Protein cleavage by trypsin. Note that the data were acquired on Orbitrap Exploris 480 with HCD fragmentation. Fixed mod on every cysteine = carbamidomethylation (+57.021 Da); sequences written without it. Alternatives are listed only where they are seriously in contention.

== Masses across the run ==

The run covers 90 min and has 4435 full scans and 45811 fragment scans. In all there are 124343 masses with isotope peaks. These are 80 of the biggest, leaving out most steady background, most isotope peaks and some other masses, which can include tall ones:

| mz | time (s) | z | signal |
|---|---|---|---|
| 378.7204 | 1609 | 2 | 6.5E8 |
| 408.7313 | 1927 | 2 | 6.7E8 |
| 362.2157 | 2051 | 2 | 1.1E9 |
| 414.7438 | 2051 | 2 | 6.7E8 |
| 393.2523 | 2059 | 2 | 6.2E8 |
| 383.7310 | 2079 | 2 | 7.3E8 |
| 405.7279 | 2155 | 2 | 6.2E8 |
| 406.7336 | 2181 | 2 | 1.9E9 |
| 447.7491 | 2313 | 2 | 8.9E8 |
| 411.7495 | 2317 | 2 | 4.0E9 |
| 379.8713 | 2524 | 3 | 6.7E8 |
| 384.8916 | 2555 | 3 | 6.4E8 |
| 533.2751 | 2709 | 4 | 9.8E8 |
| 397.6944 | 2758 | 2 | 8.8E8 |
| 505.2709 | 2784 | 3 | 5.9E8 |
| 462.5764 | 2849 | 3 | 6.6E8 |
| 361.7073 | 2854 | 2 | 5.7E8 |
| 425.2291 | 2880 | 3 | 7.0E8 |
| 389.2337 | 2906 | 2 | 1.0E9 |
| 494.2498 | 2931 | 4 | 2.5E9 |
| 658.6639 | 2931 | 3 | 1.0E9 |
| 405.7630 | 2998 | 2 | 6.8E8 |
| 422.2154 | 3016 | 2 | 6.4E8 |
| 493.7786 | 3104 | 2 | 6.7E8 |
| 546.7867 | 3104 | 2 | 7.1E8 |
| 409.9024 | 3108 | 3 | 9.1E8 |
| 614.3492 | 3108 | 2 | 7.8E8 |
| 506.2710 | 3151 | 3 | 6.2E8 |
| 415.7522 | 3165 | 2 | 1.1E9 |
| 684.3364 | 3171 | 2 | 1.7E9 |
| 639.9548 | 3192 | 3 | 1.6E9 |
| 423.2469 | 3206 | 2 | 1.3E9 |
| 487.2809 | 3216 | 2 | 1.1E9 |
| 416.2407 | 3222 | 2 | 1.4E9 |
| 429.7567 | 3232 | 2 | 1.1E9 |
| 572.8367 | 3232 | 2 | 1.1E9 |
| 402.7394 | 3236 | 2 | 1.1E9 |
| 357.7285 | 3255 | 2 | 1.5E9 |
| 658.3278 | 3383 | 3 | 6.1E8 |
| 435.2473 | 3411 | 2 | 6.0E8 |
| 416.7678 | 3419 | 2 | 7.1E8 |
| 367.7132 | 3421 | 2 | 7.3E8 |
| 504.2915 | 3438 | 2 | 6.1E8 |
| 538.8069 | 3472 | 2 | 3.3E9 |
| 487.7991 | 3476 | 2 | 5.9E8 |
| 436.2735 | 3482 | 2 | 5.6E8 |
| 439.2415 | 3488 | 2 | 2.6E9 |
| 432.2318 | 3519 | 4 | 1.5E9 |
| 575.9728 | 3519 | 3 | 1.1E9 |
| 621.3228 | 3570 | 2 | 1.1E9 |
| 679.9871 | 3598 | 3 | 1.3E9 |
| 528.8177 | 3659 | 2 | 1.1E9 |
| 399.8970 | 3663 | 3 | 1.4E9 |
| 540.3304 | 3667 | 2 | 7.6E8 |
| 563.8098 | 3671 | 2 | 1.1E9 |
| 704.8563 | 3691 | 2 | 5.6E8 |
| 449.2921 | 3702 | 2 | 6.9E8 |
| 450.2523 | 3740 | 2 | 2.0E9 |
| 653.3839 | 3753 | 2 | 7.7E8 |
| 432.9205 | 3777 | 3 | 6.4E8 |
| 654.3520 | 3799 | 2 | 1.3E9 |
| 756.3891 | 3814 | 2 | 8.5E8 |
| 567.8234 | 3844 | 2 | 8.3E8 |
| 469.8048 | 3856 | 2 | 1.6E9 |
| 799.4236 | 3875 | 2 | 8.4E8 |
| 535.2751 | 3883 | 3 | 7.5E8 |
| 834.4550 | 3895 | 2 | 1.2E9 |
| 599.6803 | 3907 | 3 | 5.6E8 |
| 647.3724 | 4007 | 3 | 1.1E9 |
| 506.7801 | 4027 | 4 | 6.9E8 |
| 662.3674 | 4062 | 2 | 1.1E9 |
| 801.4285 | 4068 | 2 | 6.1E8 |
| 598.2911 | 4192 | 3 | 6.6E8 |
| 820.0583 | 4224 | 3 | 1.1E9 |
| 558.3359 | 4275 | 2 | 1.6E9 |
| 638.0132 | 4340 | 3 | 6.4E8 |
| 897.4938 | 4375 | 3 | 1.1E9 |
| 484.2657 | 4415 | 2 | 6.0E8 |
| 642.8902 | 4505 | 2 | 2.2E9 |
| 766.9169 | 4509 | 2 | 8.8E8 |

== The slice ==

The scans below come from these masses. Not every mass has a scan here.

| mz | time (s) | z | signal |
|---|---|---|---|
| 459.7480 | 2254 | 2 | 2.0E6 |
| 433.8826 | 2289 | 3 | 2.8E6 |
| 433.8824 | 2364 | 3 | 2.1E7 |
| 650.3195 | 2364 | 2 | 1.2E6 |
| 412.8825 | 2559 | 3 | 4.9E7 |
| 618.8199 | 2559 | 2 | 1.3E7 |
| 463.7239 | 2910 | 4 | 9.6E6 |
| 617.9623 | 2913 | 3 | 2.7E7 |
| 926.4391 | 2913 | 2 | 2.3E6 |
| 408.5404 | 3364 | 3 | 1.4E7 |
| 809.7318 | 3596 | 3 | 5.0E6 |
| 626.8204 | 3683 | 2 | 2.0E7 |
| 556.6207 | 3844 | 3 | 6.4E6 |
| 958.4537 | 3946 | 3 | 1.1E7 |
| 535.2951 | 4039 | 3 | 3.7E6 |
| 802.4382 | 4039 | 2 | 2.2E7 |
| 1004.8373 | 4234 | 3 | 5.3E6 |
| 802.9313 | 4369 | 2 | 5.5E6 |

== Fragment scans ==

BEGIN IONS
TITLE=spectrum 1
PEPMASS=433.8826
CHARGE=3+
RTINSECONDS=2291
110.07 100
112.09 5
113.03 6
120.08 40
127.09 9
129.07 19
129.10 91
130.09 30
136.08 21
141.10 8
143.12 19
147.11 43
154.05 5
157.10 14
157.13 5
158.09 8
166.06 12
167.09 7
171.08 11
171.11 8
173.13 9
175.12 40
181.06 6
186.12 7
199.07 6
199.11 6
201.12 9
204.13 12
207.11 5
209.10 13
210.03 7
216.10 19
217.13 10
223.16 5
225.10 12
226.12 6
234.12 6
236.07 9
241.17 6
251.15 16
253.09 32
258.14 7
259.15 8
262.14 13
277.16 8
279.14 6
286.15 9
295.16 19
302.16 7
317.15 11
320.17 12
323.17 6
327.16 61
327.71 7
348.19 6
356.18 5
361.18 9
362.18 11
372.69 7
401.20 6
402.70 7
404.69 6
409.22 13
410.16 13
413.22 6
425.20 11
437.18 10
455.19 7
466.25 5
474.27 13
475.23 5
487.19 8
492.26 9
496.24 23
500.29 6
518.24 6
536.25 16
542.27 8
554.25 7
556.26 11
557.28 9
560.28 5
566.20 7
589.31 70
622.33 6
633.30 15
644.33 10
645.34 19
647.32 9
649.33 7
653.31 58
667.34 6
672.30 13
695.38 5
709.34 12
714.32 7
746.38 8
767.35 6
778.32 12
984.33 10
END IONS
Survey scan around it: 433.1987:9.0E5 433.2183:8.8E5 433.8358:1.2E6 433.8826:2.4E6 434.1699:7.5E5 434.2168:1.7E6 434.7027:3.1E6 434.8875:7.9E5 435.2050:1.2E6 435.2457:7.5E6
Interpreted peaks: 110.07 imm H, 129.10 y1-H2O, 147.11 y1, 253.09 b2, 130.09 y1-NH3, 496.24 y4, 136.08 imm Y, 536.25 b5-H2O, 633.30 y5, 262.14 y2, 225.10 a2, 425.20 y3, 317.15 y5 2+, 437.18 b4-H2O, 746.38 y6, 487.19 internal HAYD, 402.70 b7 2+, 554.25 b5, 649.33 b6-H2O, 455.19 b4, 667.34 b6
Peptide call: DHTTVLHAYDK
Reliability: 0.60
Lower-ranked matches: DHTTVIHAYDK, 0.35
I/L variants: identical fragment masses.

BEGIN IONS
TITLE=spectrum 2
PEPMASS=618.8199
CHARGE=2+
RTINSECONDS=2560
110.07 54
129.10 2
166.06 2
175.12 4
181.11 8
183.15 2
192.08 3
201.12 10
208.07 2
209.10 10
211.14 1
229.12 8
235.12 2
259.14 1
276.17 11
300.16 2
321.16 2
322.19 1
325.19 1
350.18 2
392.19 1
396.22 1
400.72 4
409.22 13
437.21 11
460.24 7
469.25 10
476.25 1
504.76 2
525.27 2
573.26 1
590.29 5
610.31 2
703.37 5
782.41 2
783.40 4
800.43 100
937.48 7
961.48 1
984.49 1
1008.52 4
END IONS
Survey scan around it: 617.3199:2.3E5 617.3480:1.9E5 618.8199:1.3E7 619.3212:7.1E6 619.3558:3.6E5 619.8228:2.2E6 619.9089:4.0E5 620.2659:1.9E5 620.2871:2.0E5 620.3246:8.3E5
Interpreted peaks: 800.43 y7, 110.07 imm H, 409.22 a4, 437.21 b4, 276.17 y2, 201.12 a2, 469.25 y8 2+, 209.10 internal AH, 181.11 internal AH-CO, 229.12 b2, 460.24 y8-H2O 2+, 937.48 y8, 590.29 y5, 703.37 y6, 175.12 y1, 400.72 y7 2+, 1008.52 y9, 783.40 y7-NH3, 504.76 y9 2+, 235.12 internal HP, 300.16 b3, 525.27 internal PINAE, 782.41 y7-H2O, 610.31 precursor-NH3 2+, 183.15 internal PI-CO, 961.48 b9, 476.25 y4, 396.22 internal PINA, 322.19 internal IAH, 259.14 y2-NH3, 325.19 internal PIN, 573.26 y5-NH3, 211.14 internal PI
Peptide call: DIAHPINAETR
Reliability: 0.99

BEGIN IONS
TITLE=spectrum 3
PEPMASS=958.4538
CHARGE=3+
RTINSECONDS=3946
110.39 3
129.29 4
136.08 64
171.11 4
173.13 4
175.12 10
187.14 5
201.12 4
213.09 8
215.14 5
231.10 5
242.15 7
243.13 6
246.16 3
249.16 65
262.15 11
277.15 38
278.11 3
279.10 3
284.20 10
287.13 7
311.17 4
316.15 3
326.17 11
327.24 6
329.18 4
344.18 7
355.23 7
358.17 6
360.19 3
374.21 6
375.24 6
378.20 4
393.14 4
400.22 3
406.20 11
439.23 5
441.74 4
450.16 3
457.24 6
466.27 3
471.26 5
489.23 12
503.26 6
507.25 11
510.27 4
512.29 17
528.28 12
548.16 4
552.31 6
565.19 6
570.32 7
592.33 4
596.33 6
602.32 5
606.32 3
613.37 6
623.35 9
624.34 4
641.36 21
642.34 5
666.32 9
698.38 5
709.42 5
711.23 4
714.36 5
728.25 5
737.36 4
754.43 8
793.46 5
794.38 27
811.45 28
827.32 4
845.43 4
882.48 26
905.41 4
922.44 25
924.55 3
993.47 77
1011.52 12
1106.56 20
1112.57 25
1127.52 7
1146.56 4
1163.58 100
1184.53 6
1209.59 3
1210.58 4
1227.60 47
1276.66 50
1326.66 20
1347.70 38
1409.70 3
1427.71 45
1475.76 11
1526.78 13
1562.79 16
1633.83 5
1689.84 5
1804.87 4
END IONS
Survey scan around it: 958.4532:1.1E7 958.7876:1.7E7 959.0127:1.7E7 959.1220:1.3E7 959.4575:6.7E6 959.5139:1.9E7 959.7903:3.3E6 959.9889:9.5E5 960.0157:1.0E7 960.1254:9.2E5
Interpreted peaks: 249.16 a2, 136.08 imm Y, 1227.60 y11, 1427.71 y13, 277.15 b2, 811.45 y7, 882.48 y8, 1112.57 y10, 1326.66 y12, 512.29 y4, 1526.78 y14, 489.23 b4-H2O, 1011.52 y9, 507.25 b4, 406.20 b3, 262.15 y2, 326.17 internal LET-H2O, 175.12 y1, 213.09 internal ET-H2O, 344.18 internal LET, 1127.52 y20 2+, 242.15 internal AGL, 375.24 y3, 243.13 internal LE, 714.36 y13 2+, 215.14 internal TL, 1689.84 y15, 231.10 internal ET, 602.32 b5-H2O, 187.14 internal TL-CO, 1804.87 y16, 393.14 internal DNY, 201.12 internal VT, 378.20 a3, 173.13 internal VT-CO, 441.74 y8 2+, 845.43 y15 2+, 279.10 internal YD, 1209.59 y11-H2O, 278.11 internal NY, 450.16 internal GDNY, 1409.70 y13-H2O, 316.15 internal TVD
Peptide call: YLETLGDNYDYVTVDTEAGLEHISR
Reliability: 0.99
Further peaks fit a co-eluting peptide: IGIASQALGIAQGAYEQAR (2+), giving 171.11 b2, 246.16 y2, 284.20 b3, 355.23 b4, 374.21 y3, 503.26 y4, 570.32 b6, 641.36 b7, 666.32 y5, 737.36 y6, 794.38 y7, 922.44 y8, 924.55 b10, 993.47 y9, 1106.56 y10, 1163.58 y11, 1276.66 y12, 1347.70 y13, 1475.76 y14, 1562.79 y15, 1633.83 y16

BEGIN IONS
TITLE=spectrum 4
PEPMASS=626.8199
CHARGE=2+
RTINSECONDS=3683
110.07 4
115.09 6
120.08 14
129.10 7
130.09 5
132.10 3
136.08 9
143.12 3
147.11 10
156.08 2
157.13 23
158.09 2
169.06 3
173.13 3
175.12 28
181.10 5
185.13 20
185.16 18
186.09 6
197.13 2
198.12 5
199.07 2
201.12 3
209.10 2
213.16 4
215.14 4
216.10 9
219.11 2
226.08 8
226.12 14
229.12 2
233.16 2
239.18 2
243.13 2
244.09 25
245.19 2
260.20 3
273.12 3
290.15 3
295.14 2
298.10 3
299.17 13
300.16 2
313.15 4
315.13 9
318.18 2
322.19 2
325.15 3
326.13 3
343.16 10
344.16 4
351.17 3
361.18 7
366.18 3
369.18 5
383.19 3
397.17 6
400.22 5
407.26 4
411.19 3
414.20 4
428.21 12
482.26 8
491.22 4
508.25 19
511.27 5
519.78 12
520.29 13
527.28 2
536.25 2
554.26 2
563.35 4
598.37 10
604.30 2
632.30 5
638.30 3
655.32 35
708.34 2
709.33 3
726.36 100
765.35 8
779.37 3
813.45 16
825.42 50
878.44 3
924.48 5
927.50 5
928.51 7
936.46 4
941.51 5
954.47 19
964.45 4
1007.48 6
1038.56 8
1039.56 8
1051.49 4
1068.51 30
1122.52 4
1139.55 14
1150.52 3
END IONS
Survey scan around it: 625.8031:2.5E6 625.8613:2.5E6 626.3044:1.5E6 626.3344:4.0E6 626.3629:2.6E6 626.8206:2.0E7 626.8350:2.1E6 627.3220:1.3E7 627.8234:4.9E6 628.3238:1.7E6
Interpreted peaks: 726.36 y6, 825.42 y7, 655.32 y5, 1068.51 y9, 175.12 y1, 244.09 internal NE, 157.13 a2, 185.13 b2, 508.25 y4, 954.47 y8, 120.08 imm F, 1139.55 y10, 299.17 b3, 428.21 b4, 343.16 internal NEV, 216.10 internal NE-CO, 315.13 internal ANE, 226.08 internal NE-H2O, 361.18 y3, 186.09 internal AN, 400.22 a4, 491.22 y4-NH3, 414.20 internal ANEV, 936.46 y8-H2O, 1051.49 y9-NH3, 1122.52 y10-NH3, 344.16 y3-NH3, 201.12 internal EV-CO, 709.33 y6-NH3, 411.19 b4-NH3, 290.15 y2, 366.18 internal AFF, 325.15 internal NEV-H2O, 273.12 y2-NH3, 638.30 y5-NH3, 219.11 internal AF, 300.16 internal EVA, 318.18 internal VAF, 158.09 y1-NH3, 295.14 internal FF, 527.28 b5, 229.12 internal EV
Peptide call: LANEVAFFADR
Reliability: 0.99
Further peaks fit a co-eluting peptide: VLPQSYGVFIK (2+), giving 147.11 y1, 213.16 b2, 260.20 y2, 407.26 y3, 563.35 y5, 813.45 y7, 941.51 y8, 1038.56 y9

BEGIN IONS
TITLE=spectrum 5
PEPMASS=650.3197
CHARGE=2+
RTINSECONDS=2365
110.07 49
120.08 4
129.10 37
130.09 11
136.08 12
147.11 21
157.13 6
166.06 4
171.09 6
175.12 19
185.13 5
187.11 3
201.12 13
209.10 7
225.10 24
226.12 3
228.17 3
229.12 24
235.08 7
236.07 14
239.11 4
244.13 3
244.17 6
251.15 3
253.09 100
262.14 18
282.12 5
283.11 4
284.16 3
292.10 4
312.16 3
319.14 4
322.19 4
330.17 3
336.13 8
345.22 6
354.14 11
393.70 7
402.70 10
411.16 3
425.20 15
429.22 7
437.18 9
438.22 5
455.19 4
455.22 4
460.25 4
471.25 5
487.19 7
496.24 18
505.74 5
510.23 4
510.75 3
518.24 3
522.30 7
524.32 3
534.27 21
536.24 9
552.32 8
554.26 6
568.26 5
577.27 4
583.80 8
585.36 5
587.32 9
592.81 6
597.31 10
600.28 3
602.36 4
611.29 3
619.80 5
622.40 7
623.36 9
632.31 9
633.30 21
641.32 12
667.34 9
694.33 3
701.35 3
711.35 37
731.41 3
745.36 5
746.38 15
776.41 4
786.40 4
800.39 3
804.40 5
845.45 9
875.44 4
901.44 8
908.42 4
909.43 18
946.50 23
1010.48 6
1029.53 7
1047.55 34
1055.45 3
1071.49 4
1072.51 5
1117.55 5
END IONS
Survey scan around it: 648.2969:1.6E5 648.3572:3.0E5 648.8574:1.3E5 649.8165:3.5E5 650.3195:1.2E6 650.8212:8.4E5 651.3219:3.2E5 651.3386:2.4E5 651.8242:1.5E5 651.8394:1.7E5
Interpreted peaks: 253.09 b2, 110.07 imm H, 129.10 y1-H2O, 1047.55 y9, 225.10 a2, 946.50 y8, 147.11 y1, 633.30 y5, 262.14 y2, 496.24 y4, 746.38 y6, 425.20 y3, 201.12 internal TV, 641.32 precursor-H2O 2+, 136.08 imm Y, 354.14 b3, 130.09 y1-NH3, 402.70 b7 2+, 845.45 y7, 667.34 b6, 437.18 b4-H2O, 536.24 b5-H2O, 583.80 y10-H2O 2+, 336.13 b3-H2O, 235.08 b2-H2O, 487.19 internal HAYD, 393.70 b7-H2O 2+, 1029.53 y9-H2O, 429.22 b8-H2O 2+, 209.10 internal HA, 592.81 y10 2+, 554.26 b5, 804.40 b7, 568.26 b10-H2O 2+, 438.22 b8 2+, 322.19 internal LHA, 577.27 b10 2+, 239.11 internal HT, 776.41 a7, 455.19 b4, 875.44 b8, 251.15 internal LH, 510.75 b9-H2O 2+, 244.13 y2-H2O
Peptide call: DHTTVLHAYDK
Reliability: 0.60
Lower-ranked matches: DHTTVIHAYDK, 0.35
I/L variants: identical fragment masses.

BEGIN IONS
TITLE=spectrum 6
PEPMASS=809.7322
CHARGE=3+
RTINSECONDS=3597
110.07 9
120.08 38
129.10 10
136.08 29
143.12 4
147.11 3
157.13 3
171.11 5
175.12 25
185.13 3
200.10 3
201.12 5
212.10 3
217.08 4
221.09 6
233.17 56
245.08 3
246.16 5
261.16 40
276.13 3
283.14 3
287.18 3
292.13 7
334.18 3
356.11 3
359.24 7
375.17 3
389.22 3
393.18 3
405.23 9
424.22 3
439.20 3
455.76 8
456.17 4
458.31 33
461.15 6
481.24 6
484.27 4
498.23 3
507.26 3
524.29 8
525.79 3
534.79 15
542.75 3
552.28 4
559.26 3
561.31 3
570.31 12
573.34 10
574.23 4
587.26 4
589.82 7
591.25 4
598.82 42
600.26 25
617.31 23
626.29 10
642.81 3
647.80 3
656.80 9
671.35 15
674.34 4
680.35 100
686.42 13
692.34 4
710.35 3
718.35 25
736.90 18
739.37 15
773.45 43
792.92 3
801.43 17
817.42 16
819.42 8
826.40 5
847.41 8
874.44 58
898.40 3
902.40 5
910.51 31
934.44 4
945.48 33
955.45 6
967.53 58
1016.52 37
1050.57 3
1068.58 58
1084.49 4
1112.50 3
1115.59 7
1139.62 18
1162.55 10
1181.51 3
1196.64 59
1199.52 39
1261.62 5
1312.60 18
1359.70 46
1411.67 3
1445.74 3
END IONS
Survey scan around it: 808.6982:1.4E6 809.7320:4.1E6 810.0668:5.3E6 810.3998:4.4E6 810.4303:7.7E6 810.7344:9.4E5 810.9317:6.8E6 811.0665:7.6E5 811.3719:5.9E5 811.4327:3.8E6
Interpreted peaks: 874.44 y8, 1199.52 b11, 1016.52 y10, 945.48 y9, 175.12 y1, 600.26 b11 2+, 718.35 y6, 617.31 y5, 1312.60 b12, 817.42 y7, 739.37 b7, 626.29 b6, 405.23 y3, 656.80 b12 2+, 110.07 imm H, 1115.59 y11, 955.45 b9, 461.15 internal SEED, 826.40 b8, 591.25 b11-H2O 2+, 1084.49 b10, 498.23 b5, 647.80 b12-H2O 2+, 1181.51 b11-H2O, 542.75 b10 2+, 1411.67 b13, 200.10 internal AAG
Peptide call: STTHAQLSEEDLVAAGVTPDMVR
Reliability: 0.99

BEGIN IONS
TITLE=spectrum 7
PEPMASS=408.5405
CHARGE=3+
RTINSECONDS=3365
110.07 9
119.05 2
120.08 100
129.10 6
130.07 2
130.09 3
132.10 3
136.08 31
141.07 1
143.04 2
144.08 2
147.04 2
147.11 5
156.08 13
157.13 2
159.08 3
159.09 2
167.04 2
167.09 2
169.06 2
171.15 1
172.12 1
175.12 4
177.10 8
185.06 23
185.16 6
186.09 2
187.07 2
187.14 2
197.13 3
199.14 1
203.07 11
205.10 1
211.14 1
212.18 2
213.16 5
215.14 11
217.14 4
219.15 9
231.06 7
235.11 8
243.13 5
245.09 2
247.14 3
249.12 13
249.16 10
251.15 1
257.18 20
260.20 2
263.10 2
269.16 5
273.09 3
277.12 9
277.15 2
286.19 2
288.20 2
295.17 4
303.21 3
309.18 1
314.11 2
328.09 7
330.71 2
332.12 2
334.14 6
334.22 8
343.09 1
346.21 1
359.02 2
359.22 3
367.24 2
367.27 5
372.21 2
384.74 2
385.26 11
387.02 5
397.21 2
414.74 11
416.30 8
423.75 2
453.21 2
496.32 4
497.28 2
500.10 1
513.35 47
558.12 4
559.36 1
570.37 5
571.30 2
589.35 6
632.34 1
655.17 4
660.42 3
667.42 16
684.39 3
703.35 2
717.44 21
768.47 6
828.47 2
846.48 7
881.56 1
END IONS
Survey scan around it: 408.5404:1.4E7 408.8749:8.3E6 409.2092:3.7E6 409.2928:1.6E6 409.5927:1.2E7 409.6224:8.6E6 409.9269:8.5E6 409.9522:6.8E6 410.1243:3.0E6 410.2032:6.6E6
Interpreted peaks: 120.08 imm F, 513.35 y4, 717.44 y6, 257.18 y4 2+, 249.12 internal FE-CO, 203.07 a2, 414.74 y7-H2O 2+, 277.12 internal FE, 235.11 internal DF-CO, 416.30 y3, 177.10 internal GF-CO, 846.48 y7, 231.06 b2, 129.10 y1-H2O, 334.14 internal FEG, 147.11 y1, 496.32 y4-NH3, 660.42 y5, 303.21 y2, 359.22 y6 2+, 130.09 y1-NH3, 159.08 internal EG-CO, 497.28 y8 2+, 367.24 internal PLR, 330.71 y5 2+, 263.10 internal DF, 423.75 y7 2+, 187.07 internal EG, 169.06 internal EG-H2O, 828.47 y7-H2O, 286.19 y2-NH3, 211.14 internal PL, 205.10 internal GF
Peptide call: DDFEGFPLRK
Reliability: 0.99

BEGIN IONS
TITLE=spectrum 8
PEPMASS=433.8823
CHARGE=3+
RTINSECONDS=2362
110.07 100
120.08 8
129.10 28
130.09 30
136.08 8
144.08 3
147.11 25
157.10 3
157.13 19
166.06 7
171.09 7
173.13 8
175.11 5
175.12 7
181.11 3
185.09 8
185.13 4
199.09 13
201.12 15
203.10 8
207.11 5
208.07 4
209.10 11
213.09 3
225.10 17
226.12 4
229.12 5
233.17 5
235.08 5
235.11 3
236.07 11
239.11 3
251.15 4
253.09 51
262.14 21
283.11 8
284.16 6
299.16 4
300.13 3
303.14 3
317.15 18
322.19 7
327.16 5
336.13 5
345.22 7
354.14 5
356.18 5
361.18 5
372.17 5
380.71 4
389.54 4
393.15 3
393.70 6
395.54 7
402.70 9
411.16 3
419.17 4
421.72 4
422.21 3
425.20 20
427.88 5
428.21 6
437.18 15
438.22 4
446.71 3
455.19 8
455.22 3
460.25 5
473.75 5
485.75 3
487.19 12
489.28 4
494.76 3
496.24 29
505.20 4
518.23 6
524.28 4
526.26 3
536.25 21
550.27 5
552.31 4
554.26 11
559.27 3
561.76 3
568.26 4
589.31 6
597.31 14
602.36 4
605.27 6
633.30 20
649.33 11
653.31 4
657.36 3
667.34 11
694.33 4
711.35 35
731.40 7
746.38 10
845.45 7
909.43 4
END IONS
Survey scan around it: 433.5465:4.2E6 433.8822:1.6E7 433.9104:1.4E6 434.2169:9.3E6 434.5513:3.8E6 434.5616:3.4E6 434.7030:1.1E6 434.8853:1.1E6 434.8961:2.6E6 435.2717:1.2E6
Interpreted peaks: 110.07 imm H, 253.09 b2, 130.09 y1-NH3, 496.24 y4, 129.10 y1-H2O, 147.11 y1, 536.25 b5-H2O, 262.14 y2, 425.20 y3, 633.30 y5, 317.15 y5 2+, 225.10 a2, 437.18 b4-H2O, 201.12 internal TV, 487.19 internal HAYD, 209.10 internal HA, 667.34 b6, 554.26 b5, 649.33 b6-H2O, 746.38 y6, 402.70 b7 2+, 136.08 imm Y, 173.13 internal TV-CO, 185.09 internal TT-H2O, 455.19 b4, 203.10 internal TT, 845.45 y7, 395.54 y10 3+, 322.19 internal LHA, 393.70 b7-H2O 2+, 428.21 precursor-H2O 3+ isotope, 207.11 internal AY-CO, 336.13 b3-H2O, 235.08 b2-H2O, 175.11 internal TT-CO, 427.88 precursor-H2O 3+, 354.14 b3, 473.75 y8 2+, 372.17 internal HAY, 251.15 internal LH, 438.22 b8 2+, 568.26 b10-H2O 2+, 524.28 y9 2+, 239.11 internal HT, 181.11 internal HA-CO, 526.26 a5, 235.11 internal AY
Peptide call: DHTTVLHAYDK
Reliability: 0.60
Lower-ranked matches: DHTTVIHAYDK, 0.35
I/L variants: identical fragment masses.

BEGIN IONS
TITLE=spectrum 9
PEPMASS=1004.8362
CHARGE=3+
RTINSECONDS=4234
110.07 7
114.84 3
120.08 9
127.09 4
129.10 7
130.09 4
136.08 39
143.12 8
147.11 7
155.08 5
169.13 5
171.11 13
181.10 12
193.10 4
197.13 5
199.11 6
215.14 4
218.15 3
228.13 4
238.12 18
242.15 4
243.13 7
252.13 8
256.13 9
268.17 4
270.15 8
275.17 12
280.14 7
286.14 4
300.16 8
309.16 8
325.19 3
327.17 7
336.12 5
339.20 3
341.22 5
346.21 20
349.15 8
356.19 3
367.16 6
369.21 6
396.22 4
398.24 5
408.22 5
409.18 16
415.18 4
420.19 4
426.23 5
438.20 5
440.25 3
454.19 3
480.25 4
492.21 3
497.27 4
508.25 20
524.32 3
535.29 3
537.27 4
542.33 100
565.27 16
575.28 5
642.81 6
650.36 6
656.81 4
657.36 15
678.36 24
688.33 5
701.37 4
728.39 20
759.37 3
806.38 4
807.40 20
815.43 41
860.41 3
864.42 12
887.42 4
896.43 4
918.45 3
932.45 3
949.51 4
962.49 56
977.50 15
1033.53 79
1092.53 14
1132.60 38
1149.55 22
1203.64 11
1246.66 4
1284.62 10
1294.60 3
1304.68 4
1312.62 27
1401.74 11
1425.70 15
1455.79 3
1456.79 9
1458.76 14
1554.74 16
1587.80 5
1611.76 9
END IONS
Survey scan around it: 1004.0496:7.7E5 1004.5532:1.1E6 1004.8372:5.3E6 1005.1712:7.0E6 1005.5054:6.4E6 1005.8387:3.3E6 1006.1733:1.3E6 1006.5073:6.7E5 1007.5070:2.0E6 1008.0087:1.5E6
Interpreted peaks: 542.33 y6, 1033.53 y11, 962.49 y10, 815.43 y9, 136.08 imm Y, 1132.60 y12, 1312.62 b13, 678.36 b7, 1149.55 b12, 728.39 y8, 508.25 b5, 346.21 y4, 807.40 b8, 238.12 internal GPT-H2O, 409.18 b4, 1554.74 b15, 565.27 b6, 1425.70 b14, 977.50 b10, 657.36 y7, 1092.53 b11, 1458.76 y16, 864.42 b9, 181.10 internal PT-H2O, 275.17 y3, 1203.64 y13, 1401.74 y15, 1284.62 b26 2+, 1611.76 b16, 256.13 internal GPT, 120.08 imm F, 270.15 internal PTA, 300.16 internal GIE, 252.13 internal PTA-H2O, 243.13 internal IE, 110.07 imm H, 129.10 y1-H2O, 280.14 b3, 147.11 y1, 327.17 internal GPTA, 199.11 internal PT, 369.21 internal PTAV, 650.36 a7, 575.28 b12 2+, 197.13 internal PV, 169.13 internal PV-CO, 155.08 internal GP, 336.12 internal DGY, 1587.80 y17, 656.81 b13 2+, 127.09 internal GP-CO, 286.14 internal EVG, 896.43 b18-H2O 2+, 480.25 b10-H2O 2+, 396.22 internal PVAGA, 1304.68 y14, 228.13 internal VAG, 268.17 internal PVA, 949.51 a10, 806.38 b16 2+, 130.09 y1-NH3, 215.14 internal IE-CO, 701.37 y15 2+, 415.18 internal EGLD, 440.25 internal PTAVA, 325.19 internal PVAG, 1294.60 b13-H2O, 218.15 y2
Peptide call: AAHEVGIEGLDGYLEGPTAVAFSADPVAGAK
Reliability: 0.99
Further peaks fit a co-eluting peptide: LGANPVPIQIPIGAEDQFK (2+), giving 171.11 b2, 242.15 b3, 356.19 b4, 537.27 y4, 1455.79 y13

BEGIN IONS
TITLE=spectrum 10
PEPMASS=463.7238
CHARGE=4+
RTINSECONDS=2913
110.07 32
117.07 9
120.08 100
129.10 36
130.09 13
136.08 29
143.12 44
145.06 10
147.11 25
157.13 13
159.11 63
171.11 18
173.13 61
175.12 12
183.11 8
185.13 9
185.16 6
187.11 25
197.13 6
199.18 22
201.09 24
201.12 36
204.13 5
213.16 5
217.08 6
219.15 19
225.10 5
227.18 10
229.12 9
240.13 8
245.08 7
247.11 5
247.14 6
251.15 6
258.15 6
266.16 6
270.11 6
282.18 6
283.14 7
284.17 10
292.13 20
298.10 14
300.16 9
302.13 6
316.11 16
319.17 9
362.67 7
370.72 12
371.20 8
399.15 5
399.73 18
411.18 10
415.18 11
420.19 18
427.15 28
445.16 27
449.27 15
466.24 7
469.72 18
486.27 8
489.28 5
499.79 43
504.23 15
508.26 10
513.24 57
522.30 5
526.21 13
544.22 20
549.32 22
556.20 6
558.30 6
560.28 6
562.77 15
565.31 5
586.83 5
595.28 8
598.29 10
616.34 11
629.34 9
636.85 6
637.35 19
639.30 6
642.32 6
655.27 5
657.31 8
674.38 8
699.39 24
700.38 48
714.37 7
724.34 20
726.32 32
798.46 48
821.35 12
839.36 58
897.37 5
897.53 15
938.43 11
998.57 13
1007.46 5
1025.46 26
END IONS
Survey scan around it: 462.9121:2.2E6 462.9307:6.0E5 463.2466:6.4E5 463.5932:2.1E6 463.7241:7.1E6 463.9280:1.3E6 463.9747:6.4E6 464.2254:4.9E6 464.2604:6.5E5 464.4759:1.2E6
Interpreted peaks: 839.36 y7, 513.24 y9 2+, 129.10 y1-H2O, 110.07 imm H, 427.15 b4-H2O, 445.16 b4, 1025.46 y9, 147.11 y1, 544.22 b5, 724.34 y6, 469.72 y8 2+, 420.19 y7 2+, 316.11 b3, 562.77 y10 2+, 504.23 y9-H2O 2+, 298.10 b3-H2O, 130.09 y1-NH3, 526.21 b5-H2O, 821.35 y7-H2O, 938.43 y8, 415.18 internal DAEV, 411.18 y7-H2O 2+, 598.29 y11 2+, 284.17 y2, 508.26 y4, 300.16 internal AEV, 657.31 b6, 371.20 y3, 240.13 internal AVS-H2O, 362.67 y6 2+, 245.08 b2, 217.08 a2, 302.13 internal SVD, 266.16 y2-H2O, 639.30 b6-H2O, 258.15 internal AVS, 1007.46 y9-H2O
Peptide call: EDAEVLAVSVDSEHSHK
Reliability: 0.99
Further peaks fit a co-eluting peptide: SGFVTVVGRPNAGK (3+), giving 145.06 b2, 204.13 y2, 292.13 b3, 486.27 y5, 699.39 y7, 798.46 y8, 897.53 y9, 998.57 y10

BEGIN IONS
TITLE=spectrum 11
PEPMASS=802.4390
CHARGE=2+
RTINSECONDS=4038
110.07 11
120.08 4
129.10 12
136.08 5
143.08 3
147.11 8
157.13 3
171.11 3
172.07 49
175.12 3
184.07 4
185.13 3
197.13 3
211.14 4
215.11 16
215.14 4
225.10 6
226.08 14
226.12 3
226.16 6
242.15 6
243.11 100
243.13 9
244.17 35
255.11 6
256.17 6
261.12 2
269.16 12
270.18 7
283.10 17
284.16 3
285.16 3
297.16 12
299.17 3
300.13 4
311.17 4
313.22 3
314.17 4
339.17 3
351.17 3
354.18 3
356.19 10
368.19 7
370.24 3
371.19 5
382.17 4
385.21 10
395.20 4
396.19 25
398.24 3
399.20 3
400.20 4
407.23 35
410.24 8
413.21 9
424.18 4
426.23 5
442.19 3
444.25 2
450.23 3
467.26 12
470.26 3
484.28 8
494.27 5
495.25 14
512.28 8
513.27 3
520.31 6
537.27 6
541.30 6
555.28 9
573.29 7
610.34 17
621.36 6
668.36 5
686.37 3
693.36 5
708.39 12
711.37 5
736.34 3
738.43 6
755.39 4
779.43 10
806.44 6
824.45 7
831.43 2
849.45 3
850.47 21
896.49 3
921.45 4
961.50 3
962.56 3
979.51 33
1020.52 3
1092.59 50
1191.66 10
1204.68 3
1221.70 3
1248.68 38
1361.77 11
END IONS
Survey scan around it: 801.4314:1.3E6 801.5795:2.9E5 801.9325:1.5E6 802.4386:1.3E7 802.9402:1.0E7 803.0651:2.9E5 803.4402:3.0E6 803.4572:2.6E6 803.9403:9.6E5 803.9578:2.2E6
Interpreted peaks: 243.11 b3, 1092.59 y10, 172.07 b2, 1248.68 y12, 407.23 y3, 244.17 y2, 979.51 y9, 396.19 b5-NH3, 850.47 y8, 215.11 a3, 226.08 b3-NH3, 495.25 b6-NH3, 708.39 y6, 129.10 y1-H2O, 1361.77 y13, 779.43 y7, 356.19 b4, 385.21 internal IEAA, 1191.66 y11, 243.13 internal IE, 413.21 b5, 512.28 b6, 147.11 y1, 270.18 internal LGV, 621.36 y5, 520.31 y4, 242.15 internal GAL, 225.10 b3-H2O, 226.16 y2-H2O, 494.27 b6-H2O, 136.08 imm Y, 215.14 internal TI, 314.17 internal IEA, 395.20 b5-H2O, 157.13 internal AL-CO, 961.50 y9-H2O, 299.17 internal GALG, 339.17 b4-NH3, 185.13 internal AL, 143.08 internal AA, 197.13 internal TI-H2O, 896.49 b10, 171.11 internal LG, 261.12 internal YP
Peptide call: NGALGVIEAASTIYPK
Reliability: 0.99

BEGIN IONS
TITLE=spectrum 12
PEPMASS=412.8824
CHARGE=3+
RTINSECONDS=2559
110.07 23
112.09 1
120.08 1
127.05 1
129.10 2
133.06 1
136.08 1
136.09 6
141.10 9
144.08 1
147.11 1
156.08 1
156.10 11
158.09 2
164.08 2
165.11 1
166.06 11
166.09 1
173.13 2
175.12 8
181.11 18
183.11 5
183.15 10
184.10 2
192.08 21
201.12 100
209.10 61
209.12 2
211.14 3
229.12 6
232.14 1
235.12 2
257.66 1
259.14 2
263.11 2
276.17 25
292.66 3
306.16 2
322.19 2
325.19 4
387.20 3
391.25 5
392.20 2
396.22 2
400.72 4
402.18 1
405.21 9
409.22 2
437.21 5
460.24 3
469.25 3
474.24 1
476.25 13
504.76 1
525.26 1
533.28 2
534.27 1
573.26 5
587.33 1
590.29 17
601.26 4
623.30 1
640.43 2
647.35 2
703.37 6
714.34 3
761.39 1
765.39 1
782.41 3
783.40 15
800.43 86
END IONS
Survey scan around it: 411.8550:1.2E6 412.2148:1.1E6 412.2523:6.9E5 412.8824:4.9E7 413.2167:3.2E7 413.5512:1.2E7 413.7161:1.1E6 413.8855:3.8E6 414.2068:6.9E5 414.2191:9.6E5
The same neutral mass as scan 2, in a different charge state and at about the same time. Shared peaks include scan 2's y2, y4, y5, y6, y7, y7 2+, y8 2+ and y9 2+.
Interpreted peaks: 201.12 a2, 800.43 y7, 209.10 internal AH, 276.17 y2, 110.07 imm H, 181.11 internal AH-CO, 590.29 y5, 783.40 y7-NH3, 476.25 y4, 183.15 internal PI-CO, 405.21 y3, 175.12 y1, 703.37 y6, 229.12 b2, 573.26 y5-NH3, 437.21 b4, 400.72 y7 2+, 325.19 internal PIN, 211.14 internal PI, 387.20 y3-H2O, 460.24 y8-H2O 2+, 782.41 y7-H2O, 469.25 y8 2+, 392.20 y7-NH3 2+, 259.14 y2-NH3, 409.22 a4, 158.09 y1-NH3, 647.35 b6, 235.12 internal HP, 322.19 internal IAH, 396.22 internal PINA, 306.16 internal AHP, 504.76 y9 2+, 761.39 b7, 534.27 b5, 112.09 imm R-NH3, 525.26 internal PINAE
Peptide call: DIAHPINAETR
Reliability: 0.99

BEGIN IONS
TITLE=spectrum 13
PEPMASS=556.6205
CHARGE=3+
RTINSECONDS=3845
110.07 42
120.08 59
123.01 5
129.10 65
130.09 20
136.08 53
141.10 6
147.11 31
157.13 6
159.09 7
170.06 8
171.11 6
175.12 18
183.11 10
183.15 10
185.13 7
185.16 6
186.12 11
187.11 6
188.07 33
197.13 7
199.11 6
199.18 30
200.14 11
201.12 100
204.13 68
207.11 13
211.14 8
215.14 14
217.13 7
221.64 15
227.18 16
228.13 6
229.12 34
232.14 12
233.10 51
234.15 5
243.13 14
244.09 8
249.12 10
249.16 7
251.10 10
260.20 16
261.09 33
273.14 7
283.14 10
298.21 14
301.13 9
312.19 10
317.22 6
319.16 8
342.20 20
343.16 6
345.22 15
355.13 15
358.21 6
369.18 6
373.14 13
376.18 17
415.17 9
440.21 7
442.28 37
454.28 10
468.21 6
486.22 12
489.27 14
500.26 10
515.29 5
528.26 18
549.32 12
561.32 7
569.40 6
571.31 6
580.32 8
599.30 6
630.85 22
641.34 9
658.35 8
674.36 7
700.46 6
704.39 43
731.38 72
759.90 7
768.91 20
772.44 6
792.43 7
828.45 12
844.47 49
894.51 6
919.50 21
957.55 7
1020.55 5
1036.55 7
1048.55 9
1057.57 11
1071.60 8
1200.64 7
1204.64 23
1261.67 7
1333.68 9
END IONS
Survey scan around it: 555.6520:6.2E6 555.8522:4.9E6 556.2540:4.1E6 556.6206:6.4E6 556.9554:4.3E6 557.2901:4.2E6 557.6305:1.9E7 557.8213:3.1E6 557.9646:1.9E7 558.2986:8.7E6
Interpreted peaks: 204.13 y2, 129.10 y1-H2O, 120.08 imm F, 136.08 imm Y, 233.10 a2, 704.39 y12 2+, 261.09 b2, 147.11 y1, 630.85 y11 2+, 130.09 y1-NH3, 768.91 y13 2+, 376.18 y4, 489.27 y5, 549.32 y10 2+, 828.45 y8, 186.12 y2-H2O, 319.16 y3, 580.32 internal FYIR, 759.90 y13-H2O 2+, 343.16 internal IGDG, 187.11 y2-NH3
Peptide call: MEFYIRPIEIGDGK
Reliability: 0.99

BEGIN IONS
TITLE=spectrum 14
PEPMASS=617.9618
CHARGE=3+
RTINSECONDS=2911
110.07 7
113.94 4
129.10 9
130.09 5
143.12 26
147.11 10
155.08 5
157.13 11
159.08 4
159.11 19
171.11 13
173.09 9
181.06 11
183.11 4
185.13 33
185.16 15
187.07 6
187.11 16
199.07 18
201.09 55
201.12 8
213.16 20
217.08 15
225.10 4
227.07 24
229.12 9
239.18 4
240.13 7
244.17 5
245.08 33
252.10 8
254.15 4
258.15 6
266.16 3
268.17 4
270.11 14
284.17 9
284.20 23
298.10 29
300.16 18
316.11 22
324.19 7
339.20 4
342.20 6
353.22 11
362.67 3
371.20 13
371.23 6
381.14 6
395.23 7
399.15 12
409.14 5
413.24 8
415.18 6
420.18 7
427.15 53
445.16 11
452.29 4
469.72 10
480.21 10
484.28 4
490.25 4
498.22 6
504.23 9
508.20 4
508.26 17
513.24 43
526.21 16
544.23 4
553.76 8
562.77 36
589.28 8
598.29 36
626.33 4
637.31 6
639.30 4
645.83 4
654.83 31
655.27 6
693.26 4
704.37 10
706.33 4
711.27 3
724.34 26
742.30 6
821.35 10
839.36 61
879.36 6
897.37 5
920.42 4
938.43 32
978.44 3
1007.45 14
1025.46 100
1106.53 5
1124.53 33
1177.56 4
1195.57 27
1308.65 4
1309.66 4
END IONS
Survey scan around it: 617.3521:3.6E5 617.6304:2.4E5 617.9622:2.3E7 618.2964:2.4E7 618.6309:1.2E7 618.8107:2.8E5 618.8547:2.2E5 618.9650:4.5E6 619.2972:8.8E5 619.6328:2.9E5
Same neutral mass as scan 10, in a different charge state and at about the same time. Shared peaks include that scan's y7, y7 2+, y8, y8 2+, y9, y9 2+, y10 2+ and y11 2+.
Interpreted peaks: 1025.46 y9, 839.36 y7, 201.09 internal AE, 427.15 b4-H2O, 513.24 y9 2+, 562.77 y10 2+, 598.29 y11 2+, 245.08 b2, 1124.53 y10, 185.13 internal LA, 938.43 y8, 654.83 y12 2+, 298.10 b3-H2O, 1195.57 y11, 724.34 y6, 143.12 internal AV-CO, 227.07 b2-H2O, 284.20 internal VLA, 316.11 b3, 213.16 internal VL, 159.11 internal VS-CO, 300.16 internal AEV, 508.26 y4, 187.11 internal VS, 526.21 b5-H2O, 185.16 internal VL-CO, 217.08 a2, 1007.45 y9-H2O, 171.11 internal AV, 371.20 y3, 157.13 internal LA-CO, 445.16 b4, 147.11 y1, 469.72 y8 2+, 821.35 y7-H2O, 704.37 y13 2+, 504.23 y9-H2O 2+, 129.10 y1-H2O, 229.12 internal EV, 173.09 internal AE-CO, 284.17 y2, 201.12 internal EV-CO, 413.24 internal AEVL, 553.76 y10-H2O 2+, 589.28 y11-H2O 2+, 110.07 imm H, 324.19 internal EVL-H2O, 240.13 internal AVS-H2O, 420.18 y7 2+, 415.18 internal DAEV, 342.20 internal EVL, 258.15 internal AVS, 371.23 internal LAVS, 637.31 y5, 187.07 internal DA, 130.09 y1-NH3, 1106.53 y10-H2O, 1309.66 y12 isotope, 225.10 internal HS, 1308.65 y12, 639.30 b6-H2O, 645.83 y12-H2O 2+, 490.25 y4-H2O, 159.08 internal DA-CO, 920.42 y8-H2O, 706.33 y6-H2O, 544.23 b5, 1177.56 y11-H2O, 266.16 y2-H2O, 362.67 y6 2+
Peptide call: EDAEVLAVSVDSEHSHK
Reliability: 0.99

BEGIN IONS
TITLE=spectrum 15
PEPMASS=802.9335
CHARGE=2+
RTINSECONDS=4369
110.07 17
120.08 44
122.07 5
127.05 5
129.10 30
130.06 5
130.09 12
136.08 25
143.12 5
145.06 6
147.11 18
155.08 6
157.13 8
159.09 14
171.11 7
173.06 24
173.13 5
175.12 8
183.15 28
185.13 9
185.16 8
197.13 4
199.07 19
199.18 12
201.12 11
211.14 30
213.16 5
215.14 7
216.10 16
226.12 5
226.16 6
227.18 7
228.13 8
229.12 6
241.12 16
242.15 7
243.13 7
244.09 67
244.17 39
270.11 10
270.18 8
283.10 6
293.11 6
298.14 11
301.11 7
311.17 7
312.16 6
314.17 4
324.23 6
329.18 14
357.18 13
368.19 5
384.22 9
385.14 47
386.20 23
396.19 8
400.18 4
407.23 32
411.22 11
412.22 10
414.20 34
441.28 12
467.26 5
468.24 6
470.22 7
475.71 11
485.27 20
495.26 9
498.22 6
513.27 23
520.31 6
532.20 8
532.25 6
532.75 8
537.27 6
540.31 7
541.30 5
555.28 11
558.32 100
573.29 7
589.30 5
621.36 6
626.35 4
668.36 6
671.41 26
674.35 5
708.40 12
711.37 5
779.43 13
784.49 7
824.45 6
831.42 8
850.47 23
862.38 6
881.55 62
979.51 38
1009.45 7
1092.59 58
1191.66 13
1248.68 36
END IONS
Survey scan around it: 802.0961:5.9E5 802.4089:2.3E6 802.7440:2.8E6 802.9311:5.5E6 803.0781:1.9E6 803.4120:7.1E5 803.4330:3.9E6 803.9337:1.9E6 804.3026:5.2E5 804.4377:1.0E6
Compared with scan 11, this peptide measures about 0.99 Da heavier. The peaks in common include scan 11's y5, y6, y7, y8, y9, y10, y11 and y12. Moved by the same mass: that scan's b2 to 173.06, b3 to 244.09, b4 to 357.18, b5 to 414.20, b6 to 513.27.
Interpreted peaks: 244.09 b3, 1092.59 y10, 244.17 y2, 979.51 y9, 1248.68 y12, 414.20 b5, 407.23 y3, 129.10 y1-H2O, 136.08 imm Y, 173.06 b2, 850.47 y8, 386.20 a5, 513.27 b6, 485.27 a6, 147.11 y1, 216.10 a3, 329.18 a4, 357.18 b4, 779.43 y7, 1191.66 y11, 708.40 y6, 130.09 y1-NH3, 495.26 b6-H2O, 396.19 b5-H2O, 270.18 internal LGV, 242.15 internal GAL, 520.31 y4, 621.36 y5, 226.16 y2-H2O, 145.06 a2, 314.17 internal IEA, 626.35 b7
Peptide call: N[Deamidated]GALGVIEAASTIYPK
Reliability: 0.99

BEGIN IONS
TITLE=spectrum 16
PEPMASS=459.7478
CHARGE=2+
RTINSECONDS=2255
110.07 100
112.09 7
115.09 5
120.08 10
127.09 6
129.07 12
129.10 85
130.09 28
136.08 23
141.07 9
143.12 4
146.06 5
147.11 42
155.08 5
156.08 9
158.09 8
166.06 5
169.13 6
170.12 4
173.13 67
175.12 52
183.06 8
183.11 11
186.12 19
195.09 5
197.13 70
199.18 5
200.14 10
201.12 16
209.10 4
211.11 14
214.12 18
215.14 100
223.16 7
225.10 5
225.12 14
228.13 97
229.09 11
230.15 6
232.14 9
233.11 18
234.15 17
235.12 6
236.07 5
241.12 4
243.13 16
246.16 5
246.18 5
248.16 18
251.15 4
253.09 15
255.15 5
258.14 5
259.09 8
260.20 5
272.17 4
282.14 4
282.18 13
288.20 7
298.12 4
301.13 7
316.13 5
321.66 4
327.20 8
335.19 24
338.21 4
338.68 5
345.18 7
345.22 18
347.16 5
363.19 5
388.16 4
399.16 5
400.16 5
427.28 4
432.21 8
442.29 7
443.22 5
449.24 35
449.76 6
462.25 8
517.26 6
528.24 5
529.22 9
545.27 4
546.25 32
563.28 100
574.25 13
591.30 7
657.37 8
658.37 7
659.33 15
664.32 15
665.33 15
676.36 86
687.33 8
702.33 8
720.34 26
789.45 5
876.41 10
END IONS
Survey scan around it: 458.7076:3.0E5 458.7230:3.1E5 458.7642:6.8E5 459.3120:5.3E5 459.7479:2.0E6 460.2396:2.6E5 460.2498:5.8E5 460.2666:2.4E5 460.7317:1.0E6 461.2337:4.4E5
Interpreted peaks: 563.28 y5, 215.14 a2, 676.36 y6, 129.10 y1-H2O, 147.11 y1, 449.24 y4, 546.25 y5-NH3, 130.09 y1-NH3, 335.19 y3, 248.16 y2, 243.13 b2, 659.33 y6-NH3, 225.12 y4 2+, 432.21 y4-NH3, 230.15 y2-H2O, 316.13 internal NNS, 338.68 y6 2+, 789.45 y7, 298.12 internal NNS-H2O, 282.14 y5 2+, 545.27 y5-H2O, 338.21 b3-H2O
Peptide call: ELLNNSTK
Reliability: 0.99

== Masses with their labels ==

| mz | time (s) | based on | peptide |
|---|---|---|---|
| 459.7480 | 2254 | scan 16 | ELLNNSTK |
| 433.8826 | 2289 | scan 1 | DHTTVLHAYDK (I or L uncertain) |
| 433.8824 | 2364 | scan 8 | DHTTVLHAYDK (I or L uncertain) |
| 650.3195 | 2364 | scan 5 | DHTTVLHAYDK (I or L uncertain) |
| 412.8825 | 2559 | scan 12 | DIAHPINAETR |
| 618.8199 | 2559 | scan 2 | DIAHPINAETR |
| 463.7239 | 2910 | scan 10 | EDAEVLAVSVDSEHSHK |
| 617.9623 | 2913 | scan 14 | EDAEVLAVSVDSEHSHK |
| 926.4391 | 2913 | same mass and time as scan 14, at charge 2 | EDAEVLAVSVDSEHSHK |
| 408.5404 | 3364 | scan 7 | DDFEGFPLRK |
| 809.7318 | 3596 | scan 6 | STTHAQLSEEDLVAAGVTPDMVR |
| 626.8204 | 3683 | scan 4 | LANEVAFFADR |
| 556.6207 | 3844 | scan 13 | MEFYIRPIEIGDGK |
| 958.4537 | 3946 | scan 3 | YLETLGDNYDYVTVDTEAGLEHISR |
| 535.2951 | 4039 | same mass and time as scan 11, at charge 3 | NGALGVIEAASTIYPK |
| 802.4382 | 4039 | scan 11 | NGALGVIEAASTIYPK |
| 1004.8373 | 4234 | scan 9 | AAHEVGIEGLDGYLEGPTAVAFSADPVAGAK |
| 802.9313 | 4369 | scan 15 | N[Deamidated]GALGVIEAASTIYPK |